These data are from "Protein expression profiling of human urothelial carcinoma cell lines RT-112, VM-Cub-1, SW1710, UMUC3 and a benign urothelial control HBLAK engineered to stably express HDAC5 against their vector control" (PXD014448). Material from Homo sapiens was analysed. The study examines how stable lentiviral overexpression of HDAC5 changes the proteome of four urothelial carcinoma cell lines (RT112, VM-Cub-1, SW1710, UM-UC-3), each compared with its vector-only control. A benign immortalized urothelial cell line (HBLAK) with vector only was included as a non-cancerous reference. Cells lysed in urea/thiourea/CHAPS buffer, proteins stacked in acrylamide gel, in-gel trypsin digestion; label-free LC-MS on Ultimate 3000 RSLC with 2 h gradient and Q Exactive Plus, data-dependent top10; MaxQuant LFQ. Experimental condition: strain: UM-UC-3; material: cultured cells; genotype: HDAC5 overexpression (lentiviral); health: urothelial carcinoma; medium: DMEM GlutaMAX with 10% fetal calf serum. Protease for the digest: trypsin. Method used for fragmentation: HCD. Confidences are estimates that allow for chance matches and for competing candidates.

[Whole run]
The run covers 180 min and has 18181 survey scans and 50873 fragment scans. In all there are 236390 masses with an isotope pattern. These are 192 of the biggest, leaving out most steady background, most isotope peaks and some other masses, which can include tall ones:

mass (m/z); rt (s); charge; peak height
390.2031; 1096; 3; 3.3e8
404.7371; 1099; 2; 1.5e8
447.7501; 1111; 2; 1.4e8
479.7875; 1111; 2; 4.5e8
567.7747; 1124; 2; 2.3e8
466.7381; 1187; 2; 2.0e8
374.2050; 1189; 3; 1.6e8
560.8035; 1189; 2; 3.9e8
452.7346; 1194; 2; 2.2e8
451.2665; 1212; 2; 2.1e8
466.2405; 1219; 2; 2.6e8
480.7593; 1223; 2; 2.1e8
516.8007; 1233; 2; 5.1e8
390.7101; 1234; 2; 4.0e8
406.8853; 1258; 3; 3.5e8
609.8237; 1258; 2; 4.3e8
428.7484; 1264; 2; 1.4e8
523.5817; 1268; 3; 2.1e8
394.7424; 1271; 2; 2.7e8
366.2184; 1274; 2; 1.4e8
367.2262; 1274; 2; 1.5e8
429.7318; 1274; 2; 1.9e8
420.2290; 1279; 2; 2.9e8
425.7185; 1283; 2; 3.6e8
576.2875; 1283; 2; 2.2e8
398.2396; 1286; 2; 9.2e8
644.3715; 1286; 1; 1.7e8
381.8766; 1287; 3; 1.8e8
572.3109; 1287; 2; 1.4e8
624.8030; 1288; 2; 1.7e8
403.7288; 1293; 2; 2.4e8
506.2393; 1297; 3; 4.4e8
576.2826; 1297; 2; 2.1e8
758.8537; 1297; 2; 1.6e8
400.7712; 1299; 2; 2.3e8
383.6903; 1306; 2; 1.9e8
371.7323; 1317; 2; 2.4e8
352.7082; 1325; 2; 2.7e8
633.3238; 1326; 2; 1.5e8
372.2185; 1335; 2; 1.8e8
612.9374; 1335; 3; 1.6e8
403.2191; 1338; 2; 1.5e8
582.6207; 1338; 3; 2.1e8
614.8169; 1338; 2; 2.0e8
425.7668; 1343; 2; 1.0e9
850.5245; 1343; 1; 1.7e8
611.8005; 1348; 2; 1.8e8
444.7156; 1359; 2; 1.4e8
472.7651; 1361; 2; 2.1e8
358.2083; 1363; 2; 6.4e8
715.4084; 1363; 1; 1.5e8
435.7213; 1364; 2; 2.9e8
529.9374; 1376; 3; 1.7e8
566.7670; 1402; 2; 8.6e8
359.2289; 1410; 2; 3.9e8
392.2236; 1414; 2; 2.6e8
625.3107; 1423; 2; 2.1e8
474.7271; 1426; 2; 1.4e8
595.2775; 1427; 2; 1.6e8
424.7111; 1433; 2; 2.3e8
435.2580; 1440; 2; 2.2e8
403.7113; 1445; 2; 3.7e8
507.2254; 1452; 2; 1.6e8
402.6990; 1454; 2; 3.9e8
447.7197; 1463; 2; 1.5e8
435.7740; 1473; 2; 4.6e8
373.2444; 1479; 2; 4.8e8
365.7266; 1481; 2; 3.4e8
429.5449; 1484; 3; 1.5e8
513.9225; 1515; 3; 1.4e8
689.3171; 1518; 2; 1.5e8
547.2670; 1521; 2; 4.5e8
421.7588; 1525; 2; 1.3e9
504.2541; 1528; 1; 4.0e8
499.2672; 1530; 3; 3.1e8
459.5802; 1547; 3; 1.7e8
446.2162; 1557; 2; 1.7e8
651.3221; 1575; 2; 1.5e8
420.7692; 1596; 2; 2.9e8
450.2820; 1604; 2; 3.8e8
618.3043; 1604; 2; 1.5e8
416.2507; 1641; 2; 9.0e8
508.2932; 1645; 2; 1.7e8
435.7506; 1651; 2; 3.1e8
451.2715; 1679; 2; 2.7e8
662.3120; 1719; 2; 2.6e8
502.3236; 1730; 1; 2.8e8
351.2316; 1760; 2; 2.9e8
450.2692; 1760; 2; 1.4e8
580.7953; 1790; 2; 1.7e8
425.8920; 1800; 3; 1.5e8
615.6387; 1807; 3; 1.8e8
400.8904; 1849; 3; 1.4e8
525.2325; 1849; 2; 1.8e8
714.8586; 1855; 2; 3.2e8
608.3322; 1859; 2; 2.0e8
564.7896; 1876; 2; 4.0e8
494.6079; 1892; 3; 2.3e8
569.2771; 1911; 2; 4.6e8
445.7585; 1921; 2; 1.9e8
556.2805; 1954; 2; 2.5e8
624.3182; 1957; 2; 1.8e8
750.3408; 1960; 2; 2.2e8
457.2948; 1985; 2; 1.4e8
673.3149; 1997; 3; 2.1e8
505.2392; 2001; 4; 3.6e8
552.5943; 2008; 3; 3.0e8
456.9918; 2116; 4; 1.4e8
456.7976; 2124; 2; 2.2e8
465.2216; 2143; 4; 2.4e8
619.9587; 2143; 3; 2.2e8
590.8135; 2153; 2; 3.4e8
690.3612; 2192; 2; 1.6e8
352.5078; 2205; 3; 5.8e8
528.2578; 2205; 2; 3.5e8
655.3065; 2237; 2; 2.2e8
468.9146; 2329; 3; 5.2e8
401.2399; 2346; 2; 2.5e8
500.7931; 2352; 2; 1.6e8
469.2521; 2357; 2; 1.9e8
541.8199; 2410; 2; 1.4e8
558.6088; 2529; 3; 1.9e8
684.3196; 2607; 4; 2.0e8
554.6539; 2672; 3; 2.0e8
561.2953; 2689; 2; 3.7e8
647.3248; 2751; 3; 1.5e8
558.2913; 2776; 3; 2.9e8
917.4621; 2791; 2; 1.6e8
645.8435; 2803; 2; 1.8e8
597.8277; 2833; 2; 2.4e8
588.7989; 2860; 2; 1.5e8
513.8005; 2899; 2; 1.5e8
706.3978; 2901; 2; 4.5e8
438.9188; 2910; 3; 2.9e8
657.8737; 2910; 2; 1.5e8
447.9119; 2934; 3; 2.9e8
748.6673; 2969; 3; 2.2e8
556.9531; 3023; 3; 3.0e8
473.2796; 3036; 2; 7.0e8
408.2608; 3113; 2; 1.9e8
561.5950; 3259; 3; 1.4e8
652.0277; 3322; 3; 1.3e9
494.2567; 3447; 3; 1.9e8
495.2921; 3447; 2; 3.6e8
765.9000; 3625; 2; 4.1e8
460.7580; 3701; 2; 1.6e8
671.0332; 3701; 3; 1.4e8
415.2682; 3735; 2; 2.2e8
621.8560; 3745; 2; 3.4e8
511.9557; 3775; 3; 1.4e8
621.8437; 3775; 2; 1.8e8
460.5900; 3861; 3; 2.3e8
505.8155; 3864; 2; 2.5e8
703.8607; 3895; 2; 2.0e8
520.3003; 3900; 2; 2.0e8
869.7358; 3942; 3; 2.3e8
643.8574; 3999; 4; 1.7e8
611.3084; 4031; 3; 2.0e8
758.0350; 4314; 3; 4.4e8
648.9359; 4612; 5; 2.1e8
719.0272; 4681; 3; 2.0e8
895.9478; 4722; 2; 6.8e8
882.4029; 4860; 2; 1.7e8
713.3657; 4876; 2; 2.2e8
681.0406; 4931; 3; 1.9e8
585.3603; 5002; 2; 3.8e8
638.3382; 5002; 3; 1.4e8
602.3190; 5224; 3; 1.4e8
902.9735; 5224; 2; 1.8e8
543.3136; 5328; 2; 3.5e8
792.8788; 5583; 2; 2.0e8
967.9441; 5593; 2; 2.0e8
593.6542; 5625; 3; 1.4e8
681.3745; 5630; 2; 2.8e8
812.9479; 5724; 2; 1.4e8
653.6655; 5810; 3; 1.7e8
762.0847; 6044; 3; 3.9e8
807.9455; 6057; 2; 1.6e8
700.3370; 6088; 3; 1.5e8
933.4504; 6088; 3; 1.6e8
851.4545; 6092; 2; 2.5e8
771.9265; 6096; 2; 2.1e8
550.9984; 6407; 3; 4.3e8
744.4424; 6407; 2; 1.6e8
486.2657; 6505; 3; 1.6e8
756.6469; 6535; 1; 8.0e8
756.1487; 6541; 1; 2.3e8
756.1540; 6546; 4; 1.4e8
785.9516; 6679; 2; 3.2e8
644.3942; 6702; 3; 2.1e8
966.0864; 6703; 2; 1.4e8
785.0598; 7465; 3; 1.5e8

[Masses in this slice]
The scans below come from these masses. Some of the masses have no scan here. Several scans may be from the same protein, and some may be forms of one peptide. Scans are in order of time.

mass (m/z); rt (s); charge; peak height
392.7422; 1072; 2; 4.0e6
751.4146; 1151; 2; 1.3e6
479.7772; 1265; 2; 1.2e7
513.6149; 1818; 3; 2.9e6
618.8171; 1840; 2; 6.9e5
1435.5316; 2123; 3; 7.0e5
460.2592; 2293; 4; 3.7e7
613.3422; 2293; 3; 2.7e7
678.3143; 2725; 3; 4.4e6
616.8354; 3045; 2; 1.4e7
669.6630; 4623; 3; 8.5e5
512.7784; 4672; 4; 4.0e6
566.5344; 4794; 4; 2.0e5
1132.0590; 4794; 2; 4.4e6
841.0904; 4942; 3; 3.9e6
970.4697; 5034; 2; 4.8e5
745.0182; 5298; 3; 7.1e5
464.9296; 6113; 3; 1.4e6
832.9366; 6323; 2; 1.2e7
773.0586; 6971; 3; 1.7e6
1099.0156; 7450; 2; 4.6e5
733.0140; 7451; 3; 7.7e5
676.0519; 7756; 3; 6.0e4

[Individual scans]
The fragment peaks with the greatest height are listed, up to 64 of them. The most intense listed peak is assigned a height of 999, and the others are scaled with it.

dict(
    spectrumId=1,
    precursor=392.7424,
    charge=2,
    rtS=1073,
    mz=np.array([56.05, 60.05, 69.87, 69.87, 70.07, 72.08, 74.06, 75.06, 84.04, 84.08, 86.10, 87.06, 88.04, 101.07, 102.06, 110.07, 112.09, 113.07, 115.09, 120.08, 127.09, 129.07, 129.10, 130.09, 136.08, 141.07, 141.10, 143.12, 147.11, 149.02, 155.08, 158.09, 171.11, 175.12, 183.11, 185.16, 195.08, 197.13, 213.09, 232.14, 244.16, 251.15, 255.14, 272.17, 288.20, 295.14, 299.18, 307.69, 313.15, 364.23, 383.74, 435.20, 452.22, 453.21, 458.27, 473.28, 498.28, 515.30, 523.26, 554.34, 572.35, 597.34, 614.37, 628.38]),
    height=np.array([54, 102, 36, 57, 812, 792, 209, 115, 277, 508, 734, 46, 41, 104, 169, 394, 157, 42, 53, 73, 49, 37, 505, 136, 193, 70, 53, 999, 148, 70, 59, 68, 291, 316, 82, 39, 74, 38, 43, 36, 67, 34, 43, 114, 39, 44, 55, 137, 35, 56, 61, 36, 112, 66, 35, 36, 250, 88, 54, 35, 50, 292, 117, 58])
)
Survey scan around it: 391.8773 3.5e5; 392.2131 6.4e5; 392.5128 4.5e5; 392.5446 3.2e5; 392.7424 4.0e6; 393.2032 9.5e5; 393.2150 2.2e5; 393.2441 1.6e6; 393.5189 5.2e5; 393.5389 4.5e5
Top hit: GIVSRPR (0.99)
Source protein: Uridine 5'-monophosphate synthase (UMPS, P11172)
Marked peaks: a2 = 143.12; imm. P = 70.07; imm. V = 72.08; imm. L/I = 86.10; y1 = 175.12; y5-NH3 = 597.34; b2 = 171.11; y4-NH3 = 498.28; imm. R-NH3 = 112.09; y5(2+) = 307.69; y5 = 614.37; y2 = 272.17; imm. S = 60.05; y4 = 515.30; y1-NH3 = 158.09; prec-H2O(2+) = 383.74; y6(2+) = 364.23; y5-NH3(2+) = 299.18; y2-NH3 = 255.14

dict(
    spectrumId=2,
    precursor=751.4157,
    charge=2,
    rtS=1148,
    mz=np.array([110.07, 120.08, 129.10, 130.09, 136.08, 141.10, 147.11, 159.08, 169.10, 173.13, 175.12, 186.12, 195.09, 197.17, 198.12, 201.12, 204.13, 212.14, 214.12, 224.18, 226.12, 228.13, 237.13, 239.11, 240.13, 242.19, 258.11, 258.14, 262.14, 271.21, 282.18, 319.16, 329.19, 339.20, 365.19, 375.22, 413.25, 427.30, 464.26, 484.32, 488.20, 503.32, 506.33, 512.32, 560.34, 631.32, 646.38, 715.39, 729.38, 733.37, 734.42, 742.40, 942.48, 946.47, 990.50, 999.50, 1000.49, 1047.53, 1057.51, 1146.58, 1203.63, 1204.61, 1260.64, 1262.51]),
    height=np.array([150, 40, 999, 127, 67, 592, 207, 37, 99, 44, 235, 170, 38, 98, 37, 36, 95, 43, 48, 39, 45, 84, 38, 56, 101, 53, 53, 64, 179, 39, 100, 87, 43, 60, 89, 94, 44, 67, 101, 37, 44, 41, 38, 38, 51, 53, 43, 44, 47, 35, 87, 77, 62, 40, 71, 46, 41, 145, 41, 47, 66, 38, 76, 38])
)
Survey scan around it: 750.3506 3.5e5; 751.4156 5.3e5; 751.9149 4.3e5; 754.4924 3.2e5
Top hit: KLNDSIAEELNKK (0.90)
Source protein: DNA-directed RNA polymerase III subunit RPC8 (POLR3H, Q9Y535)
Marked peaks: y1-H2O = 129.10; y1 = 147.11; y1-NH3 = 130.09; y8-NH3(2+) = 464.26; b7 = 742.40; y11 = 1260.64; b3-NH3 = 339.20; b2 = 242.19; b9 = 1000.49; b2-H2O = 224.18; y4-H2O = 484.32

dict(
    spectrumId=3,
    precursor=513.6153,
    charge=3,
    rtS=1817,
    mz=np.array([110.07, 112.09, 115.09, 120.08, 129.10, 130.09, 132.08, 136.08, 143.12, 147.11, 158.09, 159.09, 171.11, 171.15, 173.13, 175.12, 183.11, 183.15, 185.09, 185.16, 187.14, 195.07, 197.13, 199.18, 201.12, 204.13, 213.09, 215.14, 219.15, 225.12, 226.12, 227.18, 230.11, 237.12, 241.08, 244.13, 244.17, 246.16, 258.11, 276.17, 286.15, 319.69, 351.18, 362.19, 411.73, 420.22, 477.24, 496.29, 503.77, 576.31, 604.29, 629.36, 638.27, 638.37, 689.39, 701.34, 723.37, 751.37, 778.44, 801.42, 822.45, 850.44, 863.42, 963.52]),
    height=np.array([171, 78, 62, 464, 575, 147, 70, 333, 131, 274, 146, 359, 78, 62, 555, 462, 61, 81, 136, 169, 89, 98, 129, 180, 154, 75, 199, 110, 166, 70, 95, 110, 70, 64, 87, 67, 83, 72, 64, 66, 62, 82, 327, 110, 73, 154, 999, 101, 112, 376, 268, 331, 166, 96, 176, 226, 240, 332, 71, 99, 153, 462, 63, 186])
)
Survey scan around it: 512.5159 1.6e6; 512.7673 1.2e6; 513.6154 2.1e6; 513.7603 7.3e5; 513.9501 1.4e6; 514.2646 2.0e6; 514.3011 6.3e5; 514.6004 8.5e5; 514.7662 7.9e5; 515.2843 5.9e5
Top hit: [+57.0215]-SQIHDIVLVGGSTR (0.60); or SQIH[+57.0215]DIVLVGGSTR (0.10); or other (0.30)
Source protein: Heat shock cognate 71 kDa protein (HSPA8, P11142), if the peptide is right
Marked peaks, assuming the first: y5 = 477.24; y1 = 175.12; b7 = 850.44; y6 = 576.31; b6 = 751.37; a6 = 723.37; b8 = 963.52; y7 = 689.39; imm. H = 110.07; y4 = 420.22; a7 = 822.45; y1-NH3 = 158.09; imm. R-NH3 = 112.09; y2 = 276.17

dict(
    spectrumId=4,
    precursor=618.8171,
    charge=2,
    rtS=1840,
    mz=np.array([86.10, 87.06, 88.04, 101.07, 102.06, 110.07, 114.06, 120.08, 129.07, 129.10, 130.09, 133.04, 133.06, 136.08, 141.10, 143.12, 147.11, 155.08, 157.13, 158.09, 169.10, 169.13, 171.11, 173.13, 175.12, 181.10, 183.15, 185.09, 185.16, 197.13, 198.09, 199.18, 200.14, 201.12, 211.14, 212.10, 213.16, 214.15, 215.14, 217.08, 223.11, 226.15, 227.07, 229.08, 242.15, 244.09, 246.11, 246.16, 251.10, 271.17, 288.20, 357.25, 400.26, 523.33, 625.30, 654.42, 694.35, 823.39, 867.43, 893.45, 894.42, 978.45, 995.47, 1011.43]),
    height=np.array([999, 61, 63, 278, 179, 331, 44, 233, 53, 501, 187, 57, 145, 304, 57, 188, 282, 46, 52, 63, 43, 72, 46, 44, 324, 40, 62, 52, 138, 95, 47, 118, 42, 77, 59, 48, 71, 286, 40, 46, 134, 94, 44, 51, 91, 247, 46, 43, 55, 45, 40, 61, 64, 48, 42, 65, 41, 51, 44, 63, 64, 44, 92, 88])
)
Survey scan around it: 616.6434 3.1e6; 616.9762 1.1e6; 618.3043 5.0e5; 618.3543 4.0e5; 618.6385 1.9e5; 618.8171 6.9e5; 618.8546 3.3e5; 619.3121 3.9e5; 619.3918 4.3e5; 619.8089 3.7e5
Top hit: [+57.0215]-AIQLEYSEAR (0.65); or other (0.35)
Source protein: 26S proteasome non-ATPase regulatory subunit 3 (PSMD3, O43242), if the peptide is right
Marked peaks: imm. L/I = 86.10; y1 = 175.12; imm. Y = 136.08; a2 = 214.15; a1 = 101.07; imm. E = 102.06; y8 = 995.47; b2 = 242.15; y1-NH3 = 158.09; b1 = 129.07; y7 = 867.43; y8-NH3 = 978.45; y2 = 246.16; y5 = 625.30

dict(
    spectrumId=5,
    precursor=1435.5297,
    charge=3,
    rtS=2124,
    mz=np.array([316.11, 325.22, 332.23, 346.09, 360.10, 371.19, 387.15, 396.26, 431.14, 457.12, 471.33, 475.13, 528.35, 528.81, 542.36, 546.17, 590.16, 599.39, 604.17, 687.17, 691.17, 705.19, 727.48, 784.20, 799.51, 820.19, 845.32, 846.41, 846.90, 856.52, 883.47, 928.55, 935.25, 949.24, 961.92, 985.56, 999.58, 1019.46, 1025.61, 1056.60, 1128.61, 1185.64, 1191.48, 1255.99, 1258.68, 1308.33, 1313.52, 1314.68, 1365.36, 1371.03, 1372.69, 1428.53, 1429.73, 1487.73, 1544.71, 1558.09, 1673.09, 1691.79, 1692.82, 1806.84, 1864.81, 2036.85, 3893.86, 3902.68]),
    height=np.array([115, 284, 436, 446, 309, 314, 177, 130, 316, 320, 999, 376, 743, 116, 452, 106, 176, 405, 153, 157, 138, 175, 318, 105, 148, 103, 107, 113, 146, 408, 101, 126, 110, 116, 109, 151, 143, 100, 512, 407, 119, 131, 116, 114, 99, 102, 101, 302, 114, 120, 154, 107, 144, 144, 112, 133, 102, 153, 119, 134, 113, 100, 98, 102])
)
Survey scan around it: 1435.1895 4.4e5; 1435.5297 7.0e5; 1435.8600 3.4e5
Top hit: no confident match

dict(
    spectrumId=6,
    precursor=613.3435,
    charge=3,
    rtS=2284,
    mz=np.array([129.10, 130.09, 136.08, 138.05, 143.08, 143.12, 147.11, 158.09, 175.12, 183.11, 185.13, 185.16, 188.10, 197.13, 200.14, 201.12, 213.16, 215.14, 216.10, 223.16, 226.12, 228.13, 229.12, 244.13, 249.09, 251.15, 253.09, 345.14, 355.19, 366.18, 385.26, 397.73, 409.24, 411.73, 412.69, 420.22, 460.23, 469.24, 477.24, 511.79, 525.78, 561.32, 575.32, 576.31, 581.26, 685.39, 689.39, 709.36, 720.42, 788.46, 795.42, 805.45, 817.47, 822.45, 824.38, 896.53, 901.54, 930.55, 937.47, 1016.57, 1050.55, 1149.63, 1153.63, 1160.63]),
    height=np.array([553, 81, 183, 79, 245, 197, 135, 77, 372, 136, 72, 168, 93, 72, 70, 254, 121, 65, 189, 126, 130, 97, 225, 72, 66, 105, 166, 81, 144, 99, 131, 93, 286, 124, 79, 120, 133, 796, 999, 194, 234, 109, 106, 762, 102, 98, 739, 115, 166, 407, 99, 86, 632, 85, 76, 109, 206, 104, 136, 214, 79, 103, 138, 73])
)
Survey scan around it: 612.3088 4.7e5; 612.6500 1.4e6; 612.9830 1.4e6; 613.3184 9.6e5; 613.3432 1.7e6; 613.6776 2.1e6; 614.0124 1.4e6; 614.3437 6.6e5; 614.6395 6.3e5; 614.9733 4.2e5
Top hit: LDKSQIHDIVLVGGSTR (0.99)
Source protein: Heat shock cognate 71 kDa protein (HSPA8, P11142)
Marked peaks: y5 = 477.24; b8(2+) = 469.24; y6 = 576.31; y7 = 689.39; y8 = 788.46; y1 = 175.12; a2 = 201.12; b9(2+) = 525.78; b2 = 229.12; y10 = 1016.57; y9 = 901.54; int. SQ = 216.10; int. IV-CO = 185.16; int. HD = 253.09; y11 = 1153.63; b8 = 937.47; int. IH-CO = 223.16; b7(2+) = 411.73; int. IV = 213.16; y4 = 420.22; b10(2+) = 575.32; int. IH = 251.15; b10 = 1149.63; int. IHD = 366.18; b6 = 685.39; int. SQ-CO = 188.10; y15(2+) = 805.45; b7 = 822.45; b9 = 1050.55; y1-NH3 = 158.09; int. DK = 244.13
Further peaks fit a co-eluting peptide: AASDIAM[+15.9949]TELPPTHPIR (3+), giving b2 = 143.08; b4 = 345.14; y3 = 385.26; y6 = 720.42; y7 = 817.47; y8 = 930.55; y10 = 1160.63

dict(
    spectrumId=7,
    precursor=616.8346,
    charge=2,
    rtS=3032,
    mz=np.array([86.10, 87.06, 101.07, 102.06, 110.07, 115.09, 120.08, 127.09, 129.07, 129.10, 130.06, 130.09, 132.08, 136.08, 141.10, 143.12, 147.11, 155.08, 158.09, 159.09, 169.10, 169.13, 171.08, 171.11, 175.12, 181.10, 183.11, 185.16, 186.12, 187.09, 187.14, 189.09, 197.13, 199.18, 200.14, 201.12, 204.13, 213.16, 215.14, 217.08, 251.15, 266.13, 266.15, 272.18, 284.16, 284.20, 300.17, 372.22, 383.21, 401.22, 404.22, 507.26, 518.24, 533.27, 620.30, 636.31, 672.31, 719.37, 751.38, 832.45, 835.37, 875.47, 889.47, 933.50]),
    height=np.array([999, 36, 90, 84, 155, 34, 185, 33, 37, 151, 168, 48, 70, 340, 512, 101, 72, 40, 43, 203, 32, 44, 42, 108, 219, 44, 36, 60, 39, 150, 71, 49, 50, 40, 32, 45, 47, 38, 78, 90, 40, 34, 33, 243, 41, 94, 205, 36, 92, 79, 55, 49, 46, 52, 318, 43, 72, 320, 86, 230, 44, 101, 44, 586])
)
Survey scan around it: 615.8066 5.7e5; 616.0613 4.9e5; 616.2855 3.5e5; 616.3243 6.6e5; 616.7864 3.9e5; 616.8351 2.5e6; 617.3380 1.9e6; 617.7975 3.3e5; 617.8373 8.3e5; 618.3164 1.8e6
Top hit: LWTLVSEQTR (0.99)
Source protein: Large ribosomal subunit protein uL15 (RPL27A, P46776)
Marked peaks: imm. L/I = 86.10; y8 = 933.50; y6 = 719.37; y5 = 620.30; a2 = 272.18; y7 = 832.45; y1 = 175.12; b2 = 300.17; imm. W = 159.09; b3-H2O = 383.21; int. SE = 217.08; imm. Q = 101.07; imm. E = 102.06; b3 = 401.22; int. TL = 215.14; int. TL-CO = 187.14; int. LV-CO = 185.16; y3 = 404.22; y4 = 533.27; int. TL-H2O = 197.13; int. SE-CO = 189.09; y1-NH3 = 158.09; int. LV = 213.16

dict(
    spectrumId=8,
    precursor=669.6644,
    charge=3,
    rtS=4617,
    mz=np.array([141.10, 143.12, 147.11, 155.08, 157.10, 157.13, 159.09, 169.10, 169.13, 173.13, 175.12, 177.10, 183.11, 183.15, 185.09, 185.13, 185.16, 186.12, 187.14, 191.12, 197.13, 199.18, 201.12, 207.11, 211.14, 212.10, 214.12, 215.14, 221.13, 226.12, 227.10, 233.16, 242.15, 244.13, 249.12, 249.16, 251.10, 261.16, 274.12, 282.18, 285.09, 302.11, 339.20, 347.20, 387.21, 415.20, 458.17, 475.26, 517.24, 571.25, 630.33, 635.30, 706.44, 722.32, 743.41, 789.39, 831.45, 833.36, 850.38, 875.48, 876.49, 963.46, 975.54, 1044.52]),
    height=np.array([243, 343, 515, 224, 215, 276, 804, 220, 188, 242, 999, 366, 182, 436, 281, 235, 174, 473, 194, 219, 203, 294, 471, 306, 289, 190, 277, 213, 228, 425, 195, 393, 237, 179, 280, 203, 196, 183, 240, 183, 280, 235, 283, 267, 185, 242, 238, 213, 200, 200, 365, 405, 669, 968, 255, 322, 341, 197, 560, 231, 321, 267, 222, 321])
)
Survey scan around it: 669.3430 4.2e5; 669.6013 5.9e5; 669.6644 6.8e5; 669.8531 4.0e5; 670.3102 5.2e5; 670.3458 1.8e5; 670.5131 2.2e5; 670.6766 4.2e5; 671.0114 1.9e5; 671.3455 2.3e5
Top hit: DKIC[+57.0215]IIWDLQSC[+57.0215]QATR (0.99)
Source protein: Transducin beta-like protein 3 (TBL3, Q12788)
Marked peaks: y1 = 175.12; y6 = 722.32; imm. W = 159.09; y7 = 850.38; b2-H2O = 226.12; y5 = 635.30; b5 = 630.33; b8 = 1044.52; b3-H2O = 339.20; y3 = 347.20; y8 = 963.46; b6 = 743.41; int. IWD = 415.20; y4 = 475.26; b4 = 517.24; y7-NH3 = 833.36; b2-NH3 = 227.10; int. IC[+57.0215]I = 387.21; b2 = 244.13

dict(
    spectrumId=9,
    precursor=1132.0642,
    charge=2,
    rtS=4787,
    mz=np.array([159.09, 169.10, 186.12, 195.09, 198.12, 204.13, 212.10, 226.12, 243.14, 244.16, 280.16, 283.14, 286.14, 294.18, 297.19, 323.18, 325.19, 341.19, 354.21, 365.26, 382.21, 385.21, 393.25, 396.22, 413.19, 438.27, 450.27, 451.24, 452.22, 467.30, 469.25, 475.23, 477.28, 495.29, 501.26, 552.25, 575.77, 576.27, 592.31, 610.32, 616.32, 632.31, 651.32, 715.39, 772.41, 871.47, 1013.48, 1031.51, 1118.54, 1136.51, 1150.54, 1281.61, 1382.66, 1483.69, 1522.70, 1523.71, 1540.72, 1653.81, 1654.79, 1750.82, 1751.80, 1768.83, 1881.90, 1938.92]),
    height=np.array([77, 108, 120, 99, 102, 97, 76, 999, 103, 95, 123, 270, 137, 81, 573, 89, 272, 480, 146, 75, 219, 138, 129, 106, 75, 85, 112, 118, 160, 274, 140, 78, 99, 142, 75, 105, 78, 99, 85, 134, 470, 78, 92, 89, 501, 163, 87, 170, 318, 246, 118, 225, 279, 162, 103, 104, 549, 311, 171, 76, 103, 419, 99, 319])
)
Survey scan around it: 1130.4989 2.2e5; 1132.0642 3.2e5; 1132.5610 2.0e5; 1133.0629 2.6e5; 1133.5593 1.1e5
Top hit: GPAVGIDLGTTYSC[+57.0215]VGVFQHGK (0.99)
Source protein: Heat shock cognate 71 kDa protein (HSPA8, P11142)
Marked peaks: b3 = 226.12; a4 = 297.19; y14 = 1540.72; y7 = 772.41; y3 = 341.19; y5 = 616.32; y16 = 1768.83; y18 = 1938.92; y10 = 1118.54; y15 = 1653.81; y12 = 1382.66; a6 = 467.30; b4 = 325.19; y11 = 1281.61; b5 = 382.21; y9 = 1031.51; y8 = 871.47; y13 = 1483.69; y4-NH3 = 452.22; a5 = 354.21; b6 = 495.29; y4 = 469.25; int. VGID = 385.21; int. GID = 286.14; b7 = 610.32; y2-H2O = 186.12; int. PA = 169.10; y14-H2O+i = 1523.71; y16-NH3 = 1751.80; y14-H2O = 1522.70; a3 = 198.12; b6-H2O = 477.28; y17 = 1881.90; int. HG = 195.09; y2 = 204.13; y3-H2O = 323.18; y6 = 715.39; int. PAVGI = 438.27; b7-H2O = 592.31; y16-H2O = 1750.82; int. FQH = 413.19

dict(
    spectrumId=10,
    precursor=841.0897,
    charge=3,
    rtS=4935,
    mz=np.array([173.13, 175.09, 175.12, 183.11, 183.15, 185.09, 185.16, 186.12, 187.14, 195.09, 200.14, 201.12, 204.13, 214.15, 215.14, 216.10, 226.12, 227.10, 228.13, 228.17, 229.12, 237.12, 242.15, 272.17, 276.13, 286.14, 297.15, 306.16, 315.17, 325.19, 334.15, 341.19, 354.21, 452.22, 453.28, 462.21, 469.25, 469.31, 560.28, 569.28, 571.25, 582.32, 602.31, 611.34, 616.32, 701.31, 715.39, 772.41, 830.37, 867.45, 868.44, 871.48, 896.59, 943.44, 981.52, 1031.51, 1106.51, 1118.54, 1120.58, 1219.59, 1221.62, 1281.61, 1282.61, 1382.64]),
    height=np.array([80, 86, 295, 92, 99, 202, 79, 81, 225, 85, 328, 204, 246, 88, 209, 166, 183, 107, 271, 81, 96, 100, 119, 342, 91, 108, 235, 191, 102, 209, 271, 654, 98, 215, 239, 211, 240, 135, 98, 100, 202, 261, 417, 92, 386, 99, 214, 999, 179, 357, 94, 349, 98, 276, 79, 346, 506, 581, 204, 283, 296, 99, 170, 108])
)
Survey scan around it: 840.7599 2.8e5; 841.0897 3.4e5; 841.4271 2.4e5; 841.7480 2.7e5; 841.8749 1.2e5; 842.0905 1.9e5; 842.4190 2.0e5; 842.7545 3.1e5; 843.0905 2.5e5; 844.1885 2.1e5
Relative to scan 9, this peptide measures about 258.13 Da heavier. Shared peaks include scan 9's y5, y6, y7, y8, y9, y10, y11 and y12. Shifted by that mass: scan 9's b7 to 868.44 (b9 here).
Top hit: [+43.0058]-SKGPAVGIDLGTTYSC[+57.0215]VGVFQHGK (0.70); or other (0.30)
Source protein: Heat shock cognate 71 kDa protein (HSPA8, P11142), if the peptide is right
Marked peaks: y7 = 772.41; y3 = 341.19; y10 = 1118.54; y5 = 616.32; y8 = 871.48; y9 = 1031.51; int. AVG = 228.13; y2 = 204.13; y4 = 469.25; y4-NH3 = 452.22; y6 = 715.39; int. GPAV = 325.19; int. GPA = 226.12; int. GID = 286.14; y12 = 1382.64; y11 = 1281.61; int. KGPA = 354.21; b9 = 868.44; y2-H2O = 186.12; b10 = 981.52

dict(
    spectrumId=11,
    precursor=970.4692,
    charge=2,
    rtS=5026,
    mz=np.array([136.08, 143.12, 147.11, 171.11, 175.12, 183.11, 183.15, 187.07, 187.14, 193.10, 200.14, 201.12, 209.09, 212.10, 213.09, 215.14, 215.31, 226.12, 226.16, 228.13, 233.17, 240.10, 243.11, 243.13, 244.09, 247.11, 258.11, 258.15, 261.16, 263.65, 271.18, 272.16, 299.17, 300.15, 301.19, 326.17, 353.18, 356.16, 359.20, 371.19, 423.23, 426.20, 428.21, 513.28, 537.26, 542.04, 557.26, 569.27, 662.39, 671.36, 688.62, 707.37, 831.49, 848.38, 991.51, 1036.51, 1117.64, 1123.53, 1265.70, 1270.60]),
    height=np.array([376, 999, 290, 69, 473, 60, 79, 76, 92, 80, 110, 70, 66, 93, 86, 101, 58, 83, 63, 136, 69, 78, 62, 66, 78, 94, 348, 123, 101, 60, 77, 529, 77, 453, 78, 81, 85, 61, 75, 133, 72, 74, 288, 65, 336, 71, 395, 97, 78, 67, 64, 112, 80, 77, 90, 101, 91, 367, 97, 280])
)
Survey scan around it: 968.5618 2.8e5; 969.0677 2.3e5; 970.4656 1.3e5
Top hit: [+57.0215]-LEQELFSGGNTGINFEK (0.85); or other (0.15)
Source protein: ATP-dependent RNA helicase DDX3X (DDX3X, O00571) (or a close relative)
Marked peaks: a1 = 143.12; a2 = 272.16; b2 = 300.15; b4 = 557.26; y11 = 1123.53; int. EQ = 258.11; y4 = 537.26; y1 = 147.11; b3 = 428.21; y12 = 1270.60; int. IN = 228.13; int. QEL = 371.19; y2-H2O = 258.15; y6 = 707.37; int. IN-CO = 200.14; int. LF = 261.16; y10 = 1036.51; int. EL-CO = 215.14; int. QEL-H2O = 353.18; int. EQ-H2O = 240.10; y3 = 423.23; b1 = 171.11; int. LF-CO = 233.17; int. EL = 243.13

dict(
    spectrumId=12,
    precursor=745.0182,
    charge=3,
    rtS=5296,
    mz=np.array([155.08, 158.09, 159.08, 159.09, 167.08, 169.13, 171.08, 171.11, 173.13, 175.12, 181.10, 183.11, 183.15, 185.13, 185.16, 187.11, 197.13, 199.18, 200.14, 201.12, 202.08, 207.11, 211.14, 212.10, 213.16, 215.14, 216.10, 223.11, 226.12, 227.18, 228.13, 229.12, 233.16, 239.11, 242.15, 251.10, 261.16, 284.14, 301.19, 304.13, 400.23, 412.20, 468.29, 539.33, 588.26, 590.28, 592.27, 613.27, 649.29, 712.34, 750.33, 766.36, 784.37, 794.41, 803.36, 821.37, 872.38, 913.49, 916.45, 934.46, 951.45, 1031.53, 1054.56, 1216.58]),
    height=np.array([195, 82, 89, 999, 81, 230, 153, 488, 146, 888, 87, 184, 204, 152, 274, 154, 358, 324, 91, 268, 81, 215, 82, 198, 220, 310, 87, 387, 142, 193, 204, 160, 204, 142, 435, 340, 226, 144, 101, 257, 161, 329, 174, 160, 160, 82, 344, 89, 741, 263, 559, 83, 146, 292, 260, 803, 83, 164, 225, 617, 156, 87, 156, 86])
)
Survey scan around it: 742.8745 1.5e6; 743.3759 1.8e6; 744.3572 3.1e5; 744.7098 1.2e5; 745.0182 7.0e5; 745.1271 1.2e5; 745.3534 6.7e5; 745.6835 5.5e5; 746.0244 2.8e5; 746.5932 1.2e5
Top hit: AVAWC[+57.0215]PWQSNVLATGGGTSDR (0.90)
Source protein: Cell division cycle protein 20 homolog (CDC20, Q12834)
Marked peaks: imm. W = 159.09; y1 = 175.12; y9 = 821.37; y7 = 649.29; y10 = 934.46; y8 = 750.33; b2 = 171.11; b3 = 242.15; y6 = 592.27; int. PWQ = 412.20; int. VL-CO = 185.16; int. PWQSNV = 712.34; y9-H2O = 803.36; y10-H2O = 916.45; int. VL = 213.16; b5 = 588.26; int. LA = 185.13; int. TG = 159.08; int. QS = 216.10; y15-NH3(2+) = 766.36; y1-NH3 = 158.09; int. SN = 202.08

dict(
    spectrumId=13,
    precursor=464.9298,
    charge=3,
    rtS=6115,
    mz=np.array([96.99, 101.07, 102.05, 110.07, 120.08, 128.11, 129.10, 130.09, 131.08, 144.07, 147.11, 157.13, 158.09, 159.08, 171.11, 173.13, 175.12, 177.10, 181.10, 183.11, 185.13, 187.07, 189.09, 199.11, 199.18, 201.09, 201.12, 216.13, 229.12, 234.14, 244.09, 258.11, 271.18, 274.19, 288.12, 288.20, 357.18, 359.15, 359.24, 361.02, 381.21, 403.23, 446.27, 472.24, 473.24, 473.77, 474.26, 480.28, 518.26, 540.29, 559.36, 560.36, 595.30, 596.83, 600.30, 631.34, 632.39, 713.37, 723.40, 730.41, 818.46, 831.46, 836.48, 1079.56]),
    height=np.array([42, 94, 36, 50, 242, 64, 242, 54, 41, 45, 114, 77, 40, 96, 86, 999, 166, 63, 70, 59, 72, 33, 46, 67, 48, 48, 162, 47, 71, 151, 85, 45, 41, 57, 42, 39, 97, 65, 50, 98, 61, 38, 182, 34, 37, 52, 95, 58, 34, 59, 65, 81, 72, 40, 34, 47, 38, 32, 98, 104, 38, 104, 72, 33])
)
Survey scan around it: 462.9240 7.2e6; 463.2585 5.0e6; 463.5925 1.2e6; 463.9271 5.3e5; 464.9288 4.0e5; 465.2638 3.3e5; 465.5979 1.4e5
Top hit: SLLDQLKDVFSK (0.99)
Source protein: N-alpha-acetyltransferase 25, NatB auxiliary subunit (NAA25, Q14CX7)
Marked peaks: a2 = 173.13; y1-H2O = 129.10; imm. F = 120.08; b2 = 201.12; y2 = 234.14; y1 = 147.11; y6 = 723.40; int. LDQ = 357.18; y8-NH3(2+) = 474.26; imm. Q = 101.07; int. DQ = 244.09; y5 = 595.30; y7 = 836.48; int. LD = 229.12; y3 = 381.21; y9(2+) = 540.29; b2-H2O = 183.11; y4 = 480.28; y1-NH3 = 130.09; y8-H2O(2+) = 473.77; y2-H2O = 216.13; y10(2+) = 596.83; y9 = 1079.56

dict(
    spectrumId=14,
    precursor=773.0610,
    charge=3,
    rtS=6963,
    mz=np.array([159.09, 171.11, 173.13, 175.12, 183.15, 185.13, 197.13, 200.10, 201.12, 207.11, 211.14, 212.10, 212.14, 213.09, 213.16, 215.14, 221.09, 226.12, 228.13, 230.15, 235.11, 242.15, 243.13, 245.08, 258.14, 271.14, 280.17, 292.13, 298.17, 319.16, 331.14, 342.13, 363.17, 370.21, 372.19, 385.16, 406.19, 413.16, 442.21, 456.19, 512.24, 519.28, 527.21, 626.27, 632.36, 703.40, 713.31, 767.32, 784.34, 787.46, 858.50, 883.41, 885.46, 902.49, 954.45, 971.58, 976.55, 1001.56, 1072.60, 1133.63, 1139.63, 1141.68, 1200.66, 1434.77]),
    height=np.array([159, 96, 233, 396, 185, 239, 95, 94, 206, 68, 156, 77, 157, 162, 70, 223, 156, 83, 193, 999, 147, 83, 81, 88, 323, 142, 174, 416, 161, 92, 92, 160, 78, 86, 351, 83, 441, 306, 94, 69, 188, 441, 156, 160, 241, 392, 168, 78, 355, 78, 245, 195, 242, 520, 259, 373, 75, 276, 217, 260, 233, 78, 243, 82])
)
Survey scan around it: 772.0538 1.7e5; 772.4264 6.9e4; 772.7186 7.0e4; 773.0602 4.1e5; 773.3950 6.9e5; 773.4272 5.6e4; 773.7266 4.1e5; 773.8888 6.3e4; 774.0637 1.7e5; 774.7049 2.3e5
Top hit: [+57.0215]-SINPDEAVAYGAAVQAAILSGDK (0.70); or other (0.30)
Source protein: Heat shock cognate 71 kDa protein (HSPA8, P11142), if the peptide is right
Marked peaks: a2 = 230.15; y9 = 902.49; y5 = 519.28; y4 = 406.19; int. AYG = 292.13; y7 = 703.40; b7 = 784.34; b3 = 372.19; b2 = 258.14; int. PDEA = 413.16; y10 = 1001.56; b9 = 954.45; y13 = 1200.66; y9-NH3 = 885.46; y6 = 632.36; int. AI = 185.13; int. LS-CO = 173.13; y11 = 1072.60; int. LS = 201.12; b8 = 883.41; int. IN = 228.13; int. PDEAV = 512.24; b6 = 713.31; int. PD = 213.09; int. PDE = 342.13; int. YG = 221.09; int. AY = 235.11; int. QAA = 271.14; int. AV = 171.11; int. QA = 200.10; y3 = 319.16; int. DE = 245.08; int. AAVQ = 370.21; int. AVA = 242.15; y15 = 1434.77; int. AYGA = 363.17; b7-NH3 = 767.32; int. NP = 212.10; int. AY-CO = 207.11

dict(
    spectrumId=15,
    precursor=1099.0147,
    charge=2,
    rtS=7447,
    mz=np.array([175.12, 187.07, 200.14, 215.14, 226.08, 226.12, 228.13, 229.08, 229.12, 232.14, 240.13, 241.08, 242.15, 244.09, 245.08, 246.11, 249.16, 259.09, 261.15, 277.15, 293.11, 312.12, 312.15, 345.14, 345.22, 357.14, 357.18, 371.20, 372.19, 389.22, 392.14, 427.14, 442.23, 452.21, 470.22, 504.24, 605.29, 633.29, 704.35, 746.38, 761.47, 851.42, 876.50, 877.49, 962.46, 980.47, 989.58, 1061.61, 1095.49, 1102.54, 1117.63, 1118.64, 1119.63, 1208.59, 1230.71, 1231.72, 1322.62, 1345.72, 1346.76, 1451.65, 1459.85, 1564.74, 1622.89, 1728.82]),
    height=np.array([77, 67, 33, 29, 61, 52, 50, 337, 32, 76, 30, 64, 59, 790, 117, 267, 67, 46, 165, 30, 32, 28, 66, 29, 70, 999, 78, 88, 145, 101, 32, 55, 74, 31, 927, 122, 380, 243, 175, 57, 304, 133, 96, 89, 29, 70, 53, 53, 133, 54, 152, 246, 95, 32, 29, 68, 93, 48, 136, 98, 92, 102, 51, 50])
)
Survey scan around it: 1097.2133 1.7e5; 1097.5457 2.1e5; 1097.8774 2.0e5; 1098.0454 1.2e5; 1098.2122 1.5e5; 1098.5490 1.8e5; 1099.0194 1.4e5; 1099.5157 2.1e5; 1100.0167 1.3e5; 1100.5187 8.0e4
Top hit: [+42.0106]-ADQLYLENIDEFVTDQNK (0.99)
Source protein: DNA polymerase delta subunit 3 (POLD3, Q15054)
Marked peaks: b3 = 357.14; b4 = 470.22; int. DQ = 244.09; y5 = 605.29; b2 = 229.08; b5 = 633.29; y6 = 704.35; y2 = 261.15; y3-NH3 = 372.19; y7 = 851.42; y9 = 1095.49; y4 = 504.24; int. DE = 245.08; y13 = 1564.74; y3 = 389.22; y12 = 1451.65; y11 = 1322.62; y3-H2O = 371.20; int. DQL = 357.18; a4 = 442.23; y8 = 980.47; int. LY-CO = 249.16; int. QL = 242.15; b6 = 746.38; b9 = 1102.54; int. NI = 228.13; int. NI-CO = 200.14; y10 = 1208.59; int. DEF = 392.14; int. ID = 229.12; b4-H2O = 452.21; int. LY = 277.15; int. TDQ = 345.14; y8-H2O = 962.46

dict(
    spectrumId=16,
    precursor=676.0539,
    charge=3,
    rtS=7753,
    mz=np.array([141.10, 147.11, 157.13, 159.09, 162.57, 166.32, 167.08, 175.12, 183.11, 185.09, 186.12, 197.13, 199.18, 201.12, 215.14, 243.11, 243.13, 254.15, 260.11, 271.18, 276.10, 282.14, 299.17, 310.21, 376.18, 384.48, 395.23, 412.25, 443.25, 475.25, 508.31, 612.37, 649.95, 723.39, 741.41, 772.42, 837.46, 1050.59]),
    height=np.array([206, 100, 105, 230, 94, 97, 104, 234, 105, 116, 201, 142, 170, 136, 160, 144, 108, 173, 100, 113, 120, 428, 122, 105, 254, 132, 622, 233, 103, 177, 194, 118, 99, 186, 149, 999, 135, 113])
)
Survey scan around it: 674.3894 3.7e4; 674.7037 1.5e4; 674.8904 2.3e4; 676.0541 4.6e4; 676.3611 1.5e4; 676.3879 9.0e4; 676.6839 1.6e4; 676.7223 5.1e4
Top hit: [+57.0215]-QIIISEIISSLPSIVNDK (0.40); or other (0.60)
Source protein: Pumilio homolog 3 (PUM3, Q15397), if the peptide is right
Marked peaks: y7 = 772.42; b3-NH3 = 395.23; b2-NH3 = 282.14; y3 = 376.18; b3 = 412.25; b4-NH3 = 508.31; b6-H2O = 723.39; y4 = 475.25; int. EI-CO = 215.14; b6 = 741.41; int. IS = 201.12; b7-NH3 = 837.46; b2 = 299.17; b5 = 612.37; int. PS = 185.09; a2 = 271.18; int. EI = 243.13; int. IS-H2O = 183.11; int. PS-H2O = 167.08; y8(2+) = 443.25; y1 = 147.11

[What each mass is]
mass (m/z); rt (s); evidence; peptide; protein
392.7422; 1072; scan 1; GIVSRPR; UMPS
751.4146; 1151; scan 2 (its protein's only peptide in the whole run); KLNDSIAEELNKK; POLR3H (rests on one peptide)
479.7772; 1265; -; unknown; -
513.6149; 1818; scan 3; [+57.0215]-SQIHDIVLVGGSTR (uncertain); HSPA8, if the peptide is right
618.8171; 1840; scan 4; [+57.0215]-AIQLEYSEAR (uncertain); PSMD3, if the peptide is right
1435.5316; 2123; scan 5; unknown; -
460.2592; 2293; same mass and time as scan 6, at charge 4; LDKSQIHDIVLVGGSTR; HSPA8
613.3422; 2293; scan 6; LDKSQIHDIVLVGGSTR; HSPA8
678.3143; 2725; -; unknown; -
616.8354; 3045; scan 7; LWTLVSEQTR; RPL27A
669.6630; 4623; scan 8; DKIC[+57.0215]IIWDLQSC[+57.0215]QATR; TBL3
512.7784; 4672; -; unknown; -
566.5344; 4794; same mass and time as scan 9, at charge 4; GPAVGIDLGTTYSC[+57.0215]VGVFQHGK; HSPA8
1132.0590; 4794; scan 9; GPAVGIDLGTTYSC[+57.0215]VGVFQHGK; HSPA8
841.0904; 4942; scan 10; [+43.0058]-SKGPAVGIDLGTTYSC[+57.0215]VGVFQHGK (uncertain); HSPA8, if the peptide is right
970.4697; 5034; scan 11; [+57.0215]-LEQELFSGGNTGINFEK; DDX3X (or a close relative)
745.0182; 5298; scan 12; AVAWC[+57.0215]PWQSNVLATGGGTSDR; CDC20
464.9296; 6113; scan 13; SLLDQLKDVFSK; NAA25
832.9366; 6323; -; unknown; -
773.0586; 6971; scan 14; [+57.0215]-SINPDEAVAYGAAVQAAILSGDK (uncertain); HSPA8, if the peptide is right
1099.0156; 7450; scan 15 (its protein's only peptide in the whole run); [+42.0106]-ADQLYLENIDEFVTDQNK; POLD3 (rests on one peptide)
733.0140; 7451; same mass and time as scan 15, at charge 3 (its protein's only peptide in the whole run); [+42.0106]-ADQLYLENIDEFVTDQNK; POLD3 (rests on one peptide)
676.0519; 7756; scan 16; [+57.0215]-QIIISEIISSLPSIVNDK (only a guess); PUM3, if the peptide is right

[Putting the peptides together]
- Scans 6 and 9: 2 peptides of Heat shock cognate 71 kDa protein (HSPA8, P11142). These scans cover residues 4-25 and 326-342 of its 646 residues. Scans 3, 10 and 14 may belong here too.